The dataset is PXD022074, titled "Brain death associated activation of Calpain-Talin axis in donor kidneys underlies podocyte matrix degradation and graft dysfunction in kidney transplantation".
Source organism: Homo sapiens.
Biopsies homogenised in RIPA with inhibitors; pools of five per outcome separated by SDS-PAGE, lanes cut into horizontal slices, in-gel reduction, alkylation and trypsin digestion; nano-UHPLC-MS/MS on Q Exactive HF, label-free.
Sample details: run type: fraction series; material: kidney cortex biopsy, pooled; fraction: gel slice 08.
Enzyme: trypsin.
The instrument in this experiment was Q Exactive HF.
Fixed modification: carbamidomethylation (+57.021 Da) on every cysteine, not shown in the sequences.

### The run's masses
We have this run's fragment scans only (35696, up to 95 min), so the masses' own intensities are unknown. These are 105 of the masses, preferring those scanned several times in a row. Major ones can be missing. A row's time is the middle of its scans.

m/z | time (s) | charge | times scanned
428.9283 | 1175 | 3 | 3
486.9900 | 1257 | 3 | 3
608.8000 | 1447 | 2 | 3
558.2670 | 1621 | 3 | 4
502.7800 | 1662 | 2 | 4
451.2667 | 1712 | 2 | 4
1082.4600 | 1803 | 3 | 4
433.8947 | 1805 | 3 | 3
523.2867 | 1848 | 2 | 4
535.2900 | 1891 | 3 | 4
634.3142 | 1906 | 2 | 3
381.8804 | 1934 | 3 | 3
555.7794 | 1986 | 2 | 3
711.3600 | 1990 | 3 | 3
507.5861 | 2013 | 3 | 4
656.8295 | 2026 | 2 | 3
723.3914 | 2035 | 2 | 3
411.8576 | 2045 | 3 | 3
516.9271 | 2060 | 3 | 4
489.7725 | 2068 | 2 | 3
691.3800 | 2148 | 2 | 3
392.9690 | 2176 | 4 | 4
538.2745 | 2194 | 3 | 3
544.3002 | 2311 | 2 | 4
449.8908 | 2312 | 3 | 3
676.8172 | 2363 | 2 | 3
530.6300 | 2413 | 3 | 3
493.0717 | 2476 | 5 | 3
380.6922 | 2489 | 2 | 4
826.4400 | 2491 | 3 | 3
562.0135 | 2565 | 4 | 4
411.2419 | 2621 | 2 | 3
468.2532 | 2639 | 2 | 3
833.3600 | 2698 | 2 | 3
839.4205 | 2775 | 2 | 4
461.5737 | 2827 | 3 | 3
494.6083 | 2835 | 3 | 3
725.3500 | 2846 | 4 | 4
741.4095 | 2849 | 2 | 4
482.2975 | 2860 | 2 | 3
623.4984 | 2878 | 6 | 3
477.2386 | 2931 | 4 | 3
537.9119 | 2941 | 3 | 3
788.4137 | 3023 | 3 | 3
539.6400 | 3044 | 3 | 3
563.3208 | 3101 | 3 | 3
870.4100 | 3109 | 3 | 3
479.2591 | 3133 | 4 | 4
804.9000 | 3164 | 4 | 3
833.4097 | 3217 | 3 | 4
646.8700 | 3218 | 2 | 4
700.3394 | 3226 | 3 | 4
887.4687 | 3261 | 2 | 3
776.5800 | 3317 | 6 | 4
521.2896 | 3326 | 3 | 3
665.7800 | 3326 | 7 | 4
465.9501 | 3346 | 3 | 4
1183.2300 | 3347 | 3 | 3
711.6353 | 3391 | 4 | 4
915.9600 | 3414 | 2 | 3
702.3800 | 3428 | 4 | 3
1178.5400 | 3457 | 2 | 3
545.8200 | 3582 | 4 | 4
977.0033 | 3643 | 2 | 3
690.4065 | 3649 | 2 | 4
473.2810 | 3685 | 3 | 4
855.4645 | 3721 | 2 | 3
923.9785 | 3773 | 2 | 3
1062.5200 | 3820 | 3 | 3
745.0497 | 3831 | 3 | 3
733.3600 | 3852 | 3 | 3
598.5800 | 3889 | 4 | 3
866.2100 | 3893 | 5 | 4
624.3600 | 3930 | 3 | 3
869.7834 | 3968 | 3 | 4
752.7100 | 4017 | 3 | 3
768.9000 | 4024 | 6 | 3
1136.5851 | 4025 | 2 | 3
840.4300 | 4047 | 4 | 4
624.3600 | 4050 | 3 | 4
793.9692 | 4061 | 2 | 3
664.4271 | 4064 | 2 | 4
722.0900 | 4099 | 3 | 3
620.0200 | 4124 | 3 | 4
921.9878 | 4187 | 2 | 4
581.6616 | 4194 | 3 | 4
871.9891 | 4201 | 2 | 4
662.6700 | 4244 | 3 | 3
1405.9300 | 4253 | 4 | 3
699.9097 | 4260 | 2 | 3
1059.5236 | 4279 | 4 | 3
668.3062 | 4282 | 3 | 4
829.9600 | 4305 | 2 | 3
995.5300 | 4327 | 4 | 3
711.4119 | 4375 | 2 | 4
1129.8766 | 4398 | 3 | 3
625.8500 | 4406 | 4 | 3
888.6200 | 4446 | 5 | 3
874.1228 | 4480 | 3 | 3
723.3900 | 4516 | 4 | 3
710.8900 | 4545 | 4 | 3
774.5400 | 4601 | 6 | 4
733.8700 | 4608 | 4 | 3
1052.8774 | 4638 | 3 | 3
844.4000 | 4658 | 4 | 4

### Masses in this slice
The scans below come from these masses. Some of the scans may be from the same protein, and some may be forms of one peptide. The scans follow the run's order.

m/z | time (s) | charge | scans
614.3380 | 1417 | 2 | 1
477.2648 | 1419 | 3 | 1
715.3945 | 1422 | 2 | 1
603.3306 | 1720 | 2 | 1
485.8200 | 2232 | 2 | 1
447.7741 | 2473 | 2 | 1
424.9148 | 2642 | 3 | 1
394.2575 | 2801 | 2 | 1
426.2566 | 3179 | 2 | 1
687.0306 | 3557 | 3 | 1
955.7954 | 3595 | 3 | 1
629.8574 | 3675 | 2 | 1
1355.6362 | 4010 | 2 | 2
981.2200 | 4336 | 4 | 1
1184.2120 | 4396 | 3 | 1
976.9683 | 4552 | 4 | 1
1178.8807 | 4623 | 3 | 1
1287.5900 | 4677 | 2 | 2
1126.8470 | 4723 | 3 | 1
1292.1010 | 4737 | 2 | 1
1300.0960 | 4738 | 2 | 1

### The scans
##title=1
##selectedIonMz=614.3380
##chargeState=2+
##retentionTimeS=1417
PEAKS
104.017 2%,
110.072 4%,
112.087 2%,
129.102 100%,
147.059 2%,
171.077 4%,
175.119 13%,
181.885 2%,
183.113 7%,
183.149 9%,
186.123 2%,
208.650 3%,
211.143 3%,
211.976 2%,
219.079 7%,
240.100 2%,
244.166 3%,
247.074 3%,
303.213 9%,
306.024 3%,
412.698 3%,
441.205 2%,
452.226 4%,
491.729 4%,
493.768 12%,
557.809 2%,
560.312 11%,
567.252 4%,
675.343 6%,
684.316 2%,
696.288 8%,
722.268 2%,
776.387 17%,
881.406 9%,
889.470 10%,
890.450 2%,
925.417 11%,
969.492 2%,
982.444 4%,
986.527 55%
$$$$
Ion assignments:
112.09 R-NH3 immonium
175.12 y1
303.21 y2
493.77 y8(2+)
557.81 y9(2+)
560.31 y4
675.34 y5
684.32 PLTDQE internal
776.39 y6
889.47 y7
969.49 y8-NH3
986.53 y8
Proposed peptides:
  (ac)-AKPLTDQEKR | 99%
Probable second peptide in the scan: DMTGKEDNYR (2+), giving b2 247.07, y3 452.23, y4 567.25, y5 696.29, y7 881.41

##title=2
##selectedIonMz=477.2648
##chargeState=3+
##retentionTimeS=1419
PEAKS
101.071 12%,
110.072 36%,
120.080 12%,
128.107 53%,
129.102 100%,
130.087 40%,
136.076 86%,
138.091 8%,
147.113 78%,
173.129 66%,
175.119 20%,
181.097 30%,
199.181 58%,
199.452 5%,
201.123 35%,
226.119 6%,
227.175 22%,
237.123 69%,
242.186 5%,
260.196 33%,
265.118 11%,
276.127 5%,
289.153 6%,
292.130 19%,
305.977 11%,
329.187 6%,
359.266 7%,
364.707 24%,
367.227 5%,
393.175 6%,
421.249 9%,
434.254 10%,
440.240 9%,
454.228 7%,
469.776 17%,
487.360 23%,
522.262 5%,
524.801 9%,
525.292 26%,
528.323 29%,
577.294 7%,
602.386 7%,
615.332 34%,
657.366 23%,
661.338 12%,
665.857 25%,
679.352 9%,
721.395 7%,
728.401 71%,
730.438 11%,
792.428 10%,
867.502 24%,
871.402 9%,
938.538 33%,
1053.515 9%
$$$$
Ion assignments:
101.07 Q immonium
110.07 H immonium
129.10 y1-H2O
130.09 y1-NH3
136.08 Y immonium
147.11 y1
173.13 a2
201.12 b2
237.12 TY-CO internal
242.19 y2-H2O
260.20 y2
265.12 TY internal
292.13 YQ internal
359.27 y3
393.18 TYQ internal
434.25 y7(2+)
469.78 y8(2+)
487.36 y4
524.80 y9-H2O(2+)
525.29 y9-NH3(2+)
602.39 y5
615.33 y10(2+)
665.86 y11(2+)
730.44 y6
867.50 y7
938.54 y8
1053.52 b9-H2O
Proposed peptides:
  VTYQAHQDKVIK | 99%

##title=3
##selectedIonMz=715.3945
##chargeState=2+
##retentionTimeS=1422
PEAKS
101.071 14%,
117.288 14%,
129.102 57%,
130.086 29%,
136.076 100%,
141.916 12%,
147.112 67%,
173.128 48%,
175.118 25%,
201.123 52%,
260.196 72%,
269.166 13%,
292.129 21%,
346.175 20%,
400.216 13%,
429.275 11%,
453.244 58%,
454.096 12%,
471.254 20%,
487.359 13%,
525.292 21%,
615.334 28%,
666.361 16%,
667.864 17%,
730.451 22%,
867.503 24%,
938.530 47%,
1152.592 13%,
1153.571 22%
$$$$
Same neutral mass as scan 2, in a different charge state and at about the same time. Recurring here: scan 2's b2, y1, y2, y4, y7, y8 and y10(2+).
Ion assignments:
101.07 Q immonium
129.10 y1-H2O
130.09 y1-NH3
136.08 Y immonium
147.11 y1
173.13 a2
201.12 b2
260.20 y2
292.13 YQ internal
346.18 b3-H2O
471.25 QDKV internal
487.36 y4
525.29 y9-NH3(2+)
615.33 y10(2+)
867.50 y7
938.53 y8
Proposed peptides:
  VTYQAHQDKVIK | 99%

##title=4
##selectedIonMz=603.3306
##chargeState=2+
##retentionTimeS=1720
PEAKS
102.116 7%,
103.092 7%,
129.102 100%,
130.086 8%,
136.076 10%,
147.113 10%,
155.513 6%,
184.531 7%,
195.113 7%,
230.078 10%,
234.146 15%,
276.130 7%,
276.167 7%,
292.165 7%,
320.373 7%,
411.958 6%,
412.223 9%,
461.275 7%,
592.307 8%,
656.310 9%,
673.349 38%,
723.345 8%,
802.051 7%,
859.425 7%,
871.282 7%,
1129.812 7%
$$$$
Ion assignments:
129.10 y1-H2O
130.09 y1-NH3
136.08 Y immonium
147.11 y1
234.15 y2
292.17 b2
461.28 y4
673.35 y6
859.43 b7
Proposed peptides:
  KYLQPDNLSK | 99%

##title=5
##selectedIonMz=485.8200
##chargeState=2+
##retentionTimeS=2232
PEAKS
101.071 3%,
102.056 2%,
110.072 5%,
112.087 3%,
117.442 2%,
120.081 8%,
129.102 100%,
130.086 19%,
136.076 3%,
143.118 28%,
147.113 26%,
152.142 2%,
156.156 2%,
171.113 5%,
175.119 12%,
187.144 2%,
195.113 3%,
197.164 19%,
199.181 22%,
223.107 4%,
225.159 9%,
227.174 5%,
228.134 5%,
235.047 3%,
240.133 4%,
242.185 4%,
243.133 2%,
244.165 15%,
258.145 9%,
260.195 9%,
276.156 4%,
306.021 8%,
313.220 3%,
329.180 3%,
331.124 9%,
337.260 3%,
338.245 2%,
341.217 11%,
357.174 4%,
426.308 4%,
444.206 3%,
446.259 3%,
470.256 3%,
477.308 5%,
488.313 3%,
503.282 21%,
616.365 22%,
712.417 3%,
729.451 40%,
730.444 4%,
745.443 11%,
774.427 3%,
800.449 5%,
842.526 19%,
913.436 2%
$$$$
Ion assignments:
102.06 E immonium
129.10 y1-H2O
130.09 y1-NH3
147.11 y1
225.16 b2-NH3
228.13 LGG internal
242.19 b2
258.15 y2-H2O
276.16 y2
337.26 b3-H2O
338.25 b3-NH3
341.22 ILGG internal
357.17 GGLE internal
446.26 y4
477.31 parent-NH3(2+)
503.28 y5
616.37 y6
712.42 y7-NH3
729.45 y7
842.53 y8
Proposed peptides:
  KLILGGLEK | 99%

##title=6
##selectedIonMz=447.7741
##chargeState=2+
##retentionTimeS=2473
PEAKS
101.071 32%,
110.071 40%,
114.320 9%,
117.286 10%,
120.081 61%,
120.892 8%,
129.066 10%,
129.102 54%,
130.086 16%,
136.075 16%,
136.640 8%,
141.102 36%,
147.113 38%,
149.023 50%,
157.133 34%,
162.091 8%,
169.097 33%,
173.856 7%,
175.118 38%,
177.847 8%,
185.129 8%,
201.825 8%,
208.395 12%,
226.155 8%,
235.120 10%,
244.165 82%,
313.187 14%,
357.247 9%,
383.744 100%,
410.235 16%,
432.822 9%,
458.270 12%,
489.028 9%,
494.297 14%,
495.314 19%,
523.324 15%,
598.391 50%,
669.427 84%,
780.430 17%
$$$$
Ion assignments:
101.07 a2
129.07 b2
129.10 y1-H2O
130.09 y1-NH3
141.10 AP-CO internal
147.11 y1
157.13 AL-CO internal
169.10 AP internal
185.13 AL internal
226.16 y2-H2O
244.17 y2
313.19 ALQ internal
357.25 y3
383.74 y7(2+)
410.24 b5
523.32 PALQL internal
598.39 y5
669.43 y6
Proposed peptides:
  GAPALQLPK | 99%

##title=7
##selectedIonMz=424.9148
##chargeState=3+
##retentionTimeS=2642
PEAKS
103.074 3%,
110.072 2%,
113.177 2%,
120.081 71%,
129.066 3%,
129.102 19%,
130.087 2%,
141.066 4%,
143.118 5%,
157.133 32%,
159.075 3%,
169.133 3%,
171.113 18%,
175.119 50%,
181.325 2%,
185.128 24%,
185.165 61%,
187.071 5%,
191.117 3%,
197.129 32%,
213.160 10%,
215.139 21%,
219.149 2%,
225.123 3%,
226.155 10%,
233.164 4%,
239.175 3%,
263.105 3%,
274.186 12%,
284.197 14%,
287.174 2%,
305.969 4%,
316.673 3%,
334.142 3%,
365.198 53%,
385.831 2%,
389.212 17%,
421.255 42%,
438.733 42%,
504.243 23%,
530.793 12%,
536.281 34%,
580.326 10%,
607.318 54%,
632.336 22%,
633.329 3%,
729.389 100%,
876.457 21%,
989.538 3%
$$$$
Ion assignments:
120.08 F immonium
143.12 VA-CO internal
157.13 AL-CO internal
171.11 VA internal
175.12 y1
185.13 AL internal
185.17 a2
213.16 b2
226.16 PK internal
284.20 b3
316.67 y5(2+)
365.20 y6(2+)
389.21 y3
438.73 y7(2+)
504.24 y4
530.79 y9(2+)
580.33 y10(2+)
632.34 y5
729.39 y6
876.46 y7
989.54 y8
Proposed peptides:
  IVALFPKDVDR | 99%

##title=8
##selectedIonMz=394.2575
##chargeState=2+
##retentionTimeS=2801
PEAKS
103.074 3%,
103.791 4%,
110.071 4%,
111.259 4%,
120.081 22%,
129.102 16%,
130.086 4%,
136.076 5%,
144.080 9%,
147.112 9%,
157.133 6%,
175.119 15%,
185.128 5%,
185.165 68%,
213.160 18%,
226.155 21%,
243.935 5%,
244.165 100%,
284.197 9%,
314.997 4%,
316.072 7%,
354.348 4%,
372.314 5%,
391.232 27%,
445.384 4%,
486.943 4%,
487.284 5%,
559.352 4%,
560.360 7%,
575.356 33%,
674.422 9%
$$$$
Relative to scan 7, this peptide measures about 485.22 Da lighter. Shared peaks include that scan's b2 and b3. Shifted by that mass: that scan's y5 to 147.11 (y1 here), y6 to 244.17 (y2 here), y7 to 391.23 (y3 here).
Ion assignments:
120.08 F immonium
129.10 y1-H2O
130.09 y1-NH3
147.11 y1
157.13 AL-CO internal
185.13 AL internal
185.17 a2
213.16 b2
226.16 y2-H2O
244.17 y2
284.20 b3
391.23 y3
487.28 y4-NH3
575.36 y5
674.42 y6
Proposed peptides:
  IVALFPK | 99%

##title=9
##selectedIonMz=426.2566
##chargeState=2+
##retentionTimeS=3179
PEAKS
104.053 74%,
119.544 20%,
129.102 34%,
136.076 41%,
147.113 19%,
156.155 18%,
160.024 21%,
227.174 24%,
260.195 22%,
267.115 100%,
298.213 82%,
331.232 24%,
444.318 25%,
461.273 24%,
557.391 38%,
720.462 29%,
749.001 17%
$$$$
Ion assignments:
104.05 M immonium
129.10 y1-H2O
136.08 Y immonium
147.11 y1
227.17 LL internal
260.20 y2
267.12 a2
298.21 LLA internal
331.23 y3
444.32 y4
461.27 YLLA internal
557.39 y5
720.46 y6
Proposed peptides:
  MYLLALK | 99%

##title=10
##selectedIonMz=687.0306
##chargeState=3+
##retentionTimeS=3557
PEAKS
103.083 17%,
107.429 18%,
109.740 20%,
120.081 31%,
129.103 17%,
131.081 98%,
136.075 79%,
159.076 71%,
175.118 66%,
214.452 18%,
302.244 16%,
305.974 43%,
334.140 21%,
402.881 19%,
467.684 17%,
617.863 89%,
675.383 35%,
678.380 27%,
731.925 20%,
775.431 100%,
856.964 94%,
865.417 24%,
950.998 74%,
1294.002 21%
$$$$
Ion assignments:
131.08 a2
136.08 Y immonium
159.08 b2
175.12 y1
617.86 y11(2+)
675.38 y12(2+)
731.93 y13(2+)
775.43 y14(2+)
856.96 y15(2+)
951.00 y17(2+)
Proposed peptides:
  SASTYSLDILYSGSGILRR | 90%

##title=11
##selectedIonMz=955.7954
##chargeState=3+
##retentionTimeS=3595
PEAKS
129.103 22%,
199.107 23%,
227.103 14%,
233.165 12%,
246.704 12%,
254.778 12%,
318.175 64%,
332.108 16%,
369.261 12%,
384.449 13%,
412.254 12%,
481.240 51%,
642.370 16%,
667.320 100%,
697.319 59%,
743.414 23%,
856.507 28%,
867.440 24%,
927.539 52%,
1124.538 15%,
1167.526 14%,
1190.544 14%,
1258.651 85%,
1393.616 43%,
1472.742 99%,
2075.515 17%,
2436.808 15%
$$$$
Ion assignments:
129.10 y1-H2O
199.11 PE-CO internal
227.10 PE internal
318.18 y3
332.11 TDD internal
369.26 b3
481.24 y4
642.37 b5
667.32 y5
697.32 y12(2+)
743.41 b6
856.51 b7
867.44 y7
927.54 b8
1167.53 y10
1258.65 b11
1393.62 y12
1472.74 b13
Proposed peptides:
  RLVCLTLATDDVDPEGNESIWYNGK | 99%

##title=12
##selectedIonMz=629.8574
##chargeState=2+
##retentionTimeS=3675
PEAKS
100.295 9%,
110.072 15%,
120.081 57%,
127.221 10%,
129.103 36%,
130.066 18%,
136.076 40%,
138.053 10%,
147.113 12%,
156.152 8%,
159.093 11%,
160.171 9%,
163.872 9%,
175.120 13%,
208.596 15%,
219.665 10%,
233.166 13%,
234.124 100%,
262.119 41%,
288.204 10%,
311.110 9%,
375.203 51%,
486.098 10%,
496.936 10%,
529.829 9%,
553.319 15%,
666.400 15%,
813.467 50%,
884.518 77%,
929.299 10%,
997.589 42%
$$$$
Ion assignments:
110.07 H immonium
120.08 F immonium
175.12 y1
234.12 a2
262.12 b2
288.20 y2
375.20 b3
553.32 y4
666.40 y5
813.47 y6
884.52 y7
997.59 y8
Proposed peptides:
  NFLAFIQHLR | 99%

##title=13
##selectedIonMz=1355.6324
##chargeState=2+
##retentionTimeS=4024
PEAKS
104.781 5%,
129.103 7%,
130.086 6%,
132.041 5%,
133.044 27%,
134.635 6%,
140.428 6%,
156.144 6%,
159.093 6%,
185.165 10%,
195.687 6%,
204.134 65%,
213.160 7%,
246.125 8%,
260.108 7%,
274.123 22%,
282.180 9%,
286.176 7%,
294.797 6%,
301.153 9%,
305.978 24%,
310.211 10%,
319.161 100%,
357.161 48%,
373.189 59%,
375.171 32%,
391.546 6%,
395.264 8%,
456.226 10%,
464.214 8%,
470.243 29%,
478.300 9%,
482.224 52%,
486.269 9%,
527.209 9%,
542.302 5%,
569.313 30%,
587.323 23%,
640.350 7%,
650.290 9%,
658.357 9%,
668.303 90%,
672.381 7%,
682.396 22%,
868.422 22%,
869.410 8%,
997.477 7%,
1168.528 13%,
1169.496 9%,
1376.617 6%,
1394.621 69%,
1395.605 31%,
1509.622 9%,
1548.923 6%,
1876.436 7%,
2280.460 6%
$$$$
Ion assignments:
129.10 y1-H2O
130.09 y1-NH3
133.04 C(cam) immonium
159.09 W immonium
185.17 a2
204.13 y2
213.16 b2
246.13 CL-CO internal
260.11 VC internal
274.12 CL internal
286.18 TLA internal
301.15 y3-H2O
319.16 y3
357.16 CLT-H2O internal
373.19 b3
375.17 CLT internal
464.21 y4-H2O
482.22 y4
486.27 b4
527.21 PEGNE internal
569.31 b5-H2O
587.32 b5
668.30 y5
682.40 b6-H2O
868.42 y7
1168.53 y10
1376.62 y12-H2O
1394.62 y12
Proposed peptides:
  LVCLTLATDDVDPEGNESIWYN(deam)GK | 99%

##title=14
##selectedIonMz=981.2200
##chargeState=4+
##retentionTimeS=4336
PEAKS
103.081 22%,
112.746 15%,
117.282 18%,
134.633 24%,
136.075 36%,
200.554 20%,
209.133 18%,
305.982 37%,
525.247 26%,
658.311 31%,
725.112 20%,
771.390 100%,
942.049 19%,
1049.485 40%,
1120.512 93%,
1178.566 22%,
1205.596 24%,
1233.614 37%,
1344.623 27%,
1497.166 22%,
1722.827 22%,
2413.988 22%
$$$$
Ion assignments:
136.08 Y immonium
525.25 b9(2+)
658.31 b6
771.39 b7
1049.49 b9
1120.51 b10
1233.61 b11
1344.62 y24(2+)
Proposed peptides:
  REDSVALYDAIMNAGQEEGIDNFGTYAM(ox)NALRLEK with an M+1 precursor | 35%
  REDSVALYDAIM(ox)NAGQEEGIDNFGTYAMNALRLEK with an M+1 precursor | 25%

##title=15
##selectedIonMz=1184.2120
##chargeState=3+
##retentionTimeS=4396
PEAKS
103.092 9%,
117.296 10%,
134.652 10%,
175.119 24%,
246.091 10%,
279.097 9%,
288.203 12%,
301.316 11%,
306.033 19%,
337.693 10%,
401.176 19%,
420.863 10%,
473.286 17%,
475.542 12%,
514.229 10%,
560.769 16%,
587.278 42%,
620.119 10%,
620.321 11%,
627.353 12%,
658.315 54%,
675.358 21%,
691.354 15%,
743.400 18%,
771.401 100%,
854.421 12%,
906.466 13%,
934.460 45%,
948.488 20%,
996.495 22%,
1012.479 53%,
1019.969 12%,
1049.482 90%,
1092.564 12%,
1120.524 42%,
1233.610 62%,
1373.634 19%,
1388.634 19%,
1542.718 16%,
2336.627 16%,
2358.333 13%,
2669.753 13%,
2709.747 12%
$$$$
Ion assignments:
175.12 y1
246.09 MN internal
279.10 YD internal
288.20 y2
401.18 b3
473.29 y4
560.77 b10(2+)
587.28 b5
620.32 y5
627.35 y6-CH4SO
658.32 b6
691.35 y6
743.40 a7
771.40 b7
854.42 y7
906.47 a8
934.46 b8
948.49 y9-CH4SO
1012.48 y9
1049.48 b9
1120.52 b10
1233.61 b11
1388.63 y12
Proposed peptides:
  REDSVALYDAIMNAGQEEGIDNFGTYAM(ox)NALR | 99%

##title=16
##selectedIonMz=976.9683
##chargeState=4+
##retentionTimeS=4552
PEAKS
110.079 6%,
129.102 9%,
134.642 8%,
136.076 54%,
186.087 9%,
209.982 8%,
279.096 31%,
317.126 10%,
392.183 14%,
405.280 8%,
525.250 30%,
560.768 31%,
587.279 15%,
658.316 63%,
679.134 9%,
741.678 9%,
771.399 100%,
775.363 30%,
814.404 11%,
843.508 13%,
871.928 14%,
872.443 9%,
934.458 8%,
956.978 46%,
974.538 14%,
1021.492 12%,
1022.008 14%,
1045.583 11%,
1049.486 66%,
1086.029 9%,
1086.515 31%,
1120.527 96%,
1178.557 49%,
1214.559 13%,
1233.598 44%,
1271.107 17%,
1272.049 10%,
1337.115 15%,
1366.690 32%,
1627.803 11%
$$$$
Against scan 15, this peptide measures about 354.23 Da heavier. Recurring here: scan 15's b5, b6, b7, b8, b9, b10, b10(2+) and b11. Moved by the same mass: that scan's y5 to 974.54 (y8 here), y6 to 1045.58 (y9 here), y9 to 1366.69 (y12 here).
Ion assignments:
129.10 y1-H2O
136.08 Y immonium
186.09 NA internal
279.10 YD internal
317.13 MNA internal
392.18 LYD internal
525.25 b9(2+)
560.77 b10(2+)
587.28 b5
658.32 b6
771.40 b7
775.36 b14(2+)
814.40 y14(2+)
843.51 y7
871.93 y15(2+)
934.46 b8
956.98 y17(2+)
974.54 y8
1021.49 y18(2+)
1045.58 y9
1049.49 b9
1086.03 y19(2+)
1120.53 b10
1178.56 y21(2+)
1233.60 b11
1271.11 y23(2+)
1366.69 y12
1627.80 y14
Proposed peptides:
  REDSVALYDAIMNAGQEEGIDNFGTYAMNALRLEK | 99%

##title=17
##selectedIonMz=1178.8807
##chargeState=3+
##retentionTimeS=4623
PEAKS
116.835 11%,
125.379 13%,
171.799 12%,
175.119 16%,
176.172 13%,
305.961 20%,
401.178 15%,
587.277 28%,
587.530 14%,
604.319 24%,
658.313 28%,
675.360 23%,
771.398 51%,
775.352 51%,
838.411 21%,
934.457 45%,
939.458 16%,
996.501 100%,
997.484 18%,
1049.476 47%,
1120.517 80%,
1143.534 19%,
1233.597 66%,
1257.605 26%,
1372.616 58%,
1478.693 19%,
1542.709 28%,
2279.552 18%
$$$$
Relative to scan 15, the neutral mass is about 15.99 Da lighter. The peaks in common include scan 15's b5, b6, b7, b8, b9, b10, b11 and y1. Shifted by that mass: that scan's y5 to 604.32, y6 to 675.36, y7 to 838.41, y9 to 996.50, y12 to 1372.62.
Ion assignments:
175.12 y1
401.18 b3
587.28 b5
604.32 y5
658.31 b6
675.36 y6
771.40 b7
775.35 b14(2+)
838.41 y7
934.46 b8
939.46 y8
996.50 y9
1049.48 b9
1120.52 b10
1143.53 y10
1233.60 b11
1257.61 y11
1372.62 y12
1478.69 b13
1542.71 y14
Proposed peptides:
  REDSVALYDAIMNAGQEEGIDNFGTYAMNALR | 99%

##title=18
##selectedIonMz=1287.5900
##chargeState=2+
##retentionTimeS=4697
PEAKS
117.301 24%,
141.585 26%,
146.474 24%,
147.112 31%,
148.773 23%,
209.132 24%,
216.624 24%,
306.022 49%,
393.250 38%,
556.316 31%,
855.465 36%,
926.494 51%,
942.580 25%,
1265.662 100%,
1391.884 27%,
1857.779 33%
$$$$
Ion assignments:
147.11 y1
393.25 y3
556.32 y4
855.47 y7
926.49 y8
1265.66 y11
Proposed peptides:
  AWGLEM(ox)NCDTNPLEAGLEYFVK with an M+1 precursor | 70%
  AWGLEM(ox)NCDTN(deam)PLEAGLEYFVK | 5%
  AWGLEM(ox)N(deam)CDTNPLEAGLEYFVK | 5%

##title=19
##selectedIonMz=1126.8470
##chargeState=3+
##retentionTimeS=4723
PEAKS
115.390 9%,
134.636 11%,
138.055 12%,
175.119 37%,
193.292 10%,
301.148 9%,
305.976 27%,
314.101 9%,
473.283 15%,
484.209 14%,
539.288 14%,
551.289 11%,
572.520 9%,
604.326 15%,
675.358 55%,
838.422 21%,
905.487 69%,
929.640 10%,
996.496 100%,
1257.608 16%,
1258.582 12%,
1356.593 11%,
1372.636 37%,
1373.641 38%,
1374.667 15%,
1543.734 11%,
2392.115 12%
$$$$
Relative to scan 17, this peptide measures about 156.10 Da lighter. The peaks in common include that scan's y1, y5, y6, y7, y9, y11 and y12.
Ion assignments:
175.12 y1
314.10 b3-H2O
473.28 y4
484.21 b5-H2O
604.33 y5
675.36 y6
838.42 y7
996.50 y9
1257.61 y11
1372.64 y12
1373.64 y12 M+1
Proposed peptides:
  EDSVALYDAIMNAGQEEGIDNFGTYAMNALR | 90%

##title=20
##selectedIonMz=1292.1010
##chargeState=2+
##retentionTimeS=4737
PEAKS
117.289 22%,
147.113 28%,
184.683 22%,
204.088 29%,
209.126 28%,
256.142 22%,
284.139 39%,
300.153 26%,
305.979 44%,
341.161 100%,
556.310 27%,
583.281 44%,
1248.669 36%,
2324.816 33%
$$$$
Ion assignments:
147.11 y1
256.14 a2
284.14 b2
300.15 GLE internal
341.16 b3
556.31 y4
583.28 b5
1248.67 y11-NH3
Proposed peptides:
  (+26)-AWGLEMNCDTNPLEAGLEYFVK | 40%

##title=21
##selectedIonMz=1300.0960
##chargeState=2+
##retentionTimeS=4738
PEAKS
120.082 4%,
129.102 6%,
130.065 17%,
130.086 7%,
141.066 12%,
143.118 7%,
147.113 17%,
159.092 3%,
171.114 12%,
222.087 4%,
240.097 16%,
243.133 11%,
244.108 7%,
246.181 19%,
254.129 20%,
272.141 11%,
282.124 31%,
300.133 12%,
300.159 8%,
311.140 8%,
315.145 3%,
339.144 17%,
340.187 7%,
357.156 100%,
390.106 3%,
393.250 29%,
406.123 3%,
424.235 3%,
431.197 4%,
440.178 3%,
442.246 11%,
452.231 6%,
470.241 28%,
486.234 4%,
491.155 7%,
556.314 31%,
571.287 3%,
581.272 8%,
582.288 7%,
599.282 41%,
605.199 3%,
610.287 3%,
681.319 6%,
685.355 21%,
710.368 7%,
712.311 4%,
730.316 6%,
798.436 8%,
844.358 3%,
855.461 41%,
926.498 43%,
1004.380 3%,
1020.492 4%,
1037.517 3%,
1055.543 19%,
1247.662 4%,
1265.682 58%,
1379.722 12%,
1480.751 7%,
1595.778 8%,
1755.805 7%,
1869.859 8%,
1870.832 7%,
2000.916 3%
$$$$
Ion assignments:
120.08 F immonium
129.10 y1-H2O
130.09 y1-NH3
143.12 GL-CO internal
147.11 y1
159.09 W immonium
171.11 GL internal
243.13 LE internal
244.11 WG internal
246.18 y2
272.14 a2
282.12 b2-H2O
300.13 b2
311.14 YF internal
339.14 b3-H2O
340.19 PLE internal
357.16 b3
390.11 NCD internal
393.25 y3
406.12 MNC internal
431.20 GLEM internal
440.18 EYF internal
442.25 a4
452.23 b4-H2O
470.24 b4
486.23 WGLE internal
491.16 NCDT internal
556.31 y4
571.29 a5
581.27 b5-H2O
599.28 b5
685.36 y5
712.31 b6-H2O
730.32 b6
798.44 y6
844.36 b7
855.46 y7
926.50 y8
1004.38 b8
1037.52 y9-H2O
1055.54 y9
1247.66 y11-H2O
1265.68 y11
1379.72 y12
1480.75 y13
1595.78 y14
1755.81 y15
1869.86 y16
2000.92 y17
Proposed peptides:
  (ac)-AWGLEMNCDTNPLEAGLEYFVK | 75%

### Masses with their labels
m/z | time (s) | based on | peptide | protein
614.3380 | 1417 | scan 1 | (ac)-AKPLTDQEKR | PYGL
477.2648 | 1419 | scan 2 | VTYQAHQDKVIK | MTTP
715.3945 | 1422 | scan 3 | VTYQAHQDKVIK | MTTP
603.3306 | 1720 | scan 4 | KYLQPDNLSK | MTTP
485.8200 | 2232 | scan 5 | KLILGGLEK | MTTP
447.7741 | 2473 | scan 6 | GAPALQLPK | FOXK1
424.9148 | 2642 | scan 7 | IVALFPKDVDR | PYGL
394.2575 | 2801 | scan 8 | IVALFPK | PYGL
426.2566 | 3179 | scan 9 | MYLLALK | MTTP
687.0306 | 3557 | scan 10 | SASTYSLDILYSGSGILRR | MTTP
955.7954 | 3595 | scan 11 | RLVCLTLATDDVDPEGNESIWYNGK | DMGDH
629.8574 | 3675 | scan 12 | NFLAFIQHLR | MTTP
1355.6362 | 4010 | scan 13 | LVCLTLATDDVDPEGNESIWYN(deam)GK | DMGDH
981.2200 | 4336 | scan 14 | REDSVALYDAIMNAGQEEGIDNFGTYAM(ox)NALRLEK with an M+1 precursor (only a guess) | DMGDH, if the peptide is right
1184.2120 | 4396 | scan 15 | REDSVALYDAIMNAGQEEGIDNFGTYAM(ox)NALR | DMGDH
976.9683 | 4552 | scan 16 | REDSVALYDAIMNAGQEEGIDNFGTYAMNALRLEK | DMGDH
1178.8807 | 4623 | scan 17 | REDSVALYDAIMNAGQEEGIDNFGTYAMNALR | DMGDH
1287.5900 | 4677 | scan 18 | AWGLEM(ox)NCDTNPLEAGLEYFVK with an M+1 precursor (uncertain) | DMGDH
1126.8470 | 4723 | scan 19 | EDSVALYDAIMNAGQEEGIDNFGTYAMNALR | DMGDH
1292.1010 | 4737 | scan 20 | (+26)-AWGLEMNCDTNPLEAGLEYFVK (only a guess) | DMGDH, if the peptide is right
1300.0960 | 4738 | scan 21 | (ac)-AWGLEMNCDTNPLEAGLEYFVK (uncertain) | DMGDH, if the peptide is right

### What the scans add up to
- Scans 1, 7 and 8: 3 peptides of Glycogen phosphorylase, liver form (PYGL, P06737). These scans cover residues 2-11 and 415-425 of its 847 residues.
- Scans 2, 3, 4, 5, 9, 10 and 12: 6 peptides of Microsomal triglyceride transfer protein large subunit (MTTP, P55157). These scans cover residues 176-187, 313-322, 328-337, 455-463, 472-478 and 627-645 of its 894 residues.
- Scans 11, 13, 15, 16, 17, 18 and 19: 6 peptides of Dimethylglycine dehydrogenase, mitochondrial (DMGDH, Q9UI17). These scans cover residues 688-722, 726-747 and 771-795 of its 866 residues. Scans 14, 20 and 21 may belong here too.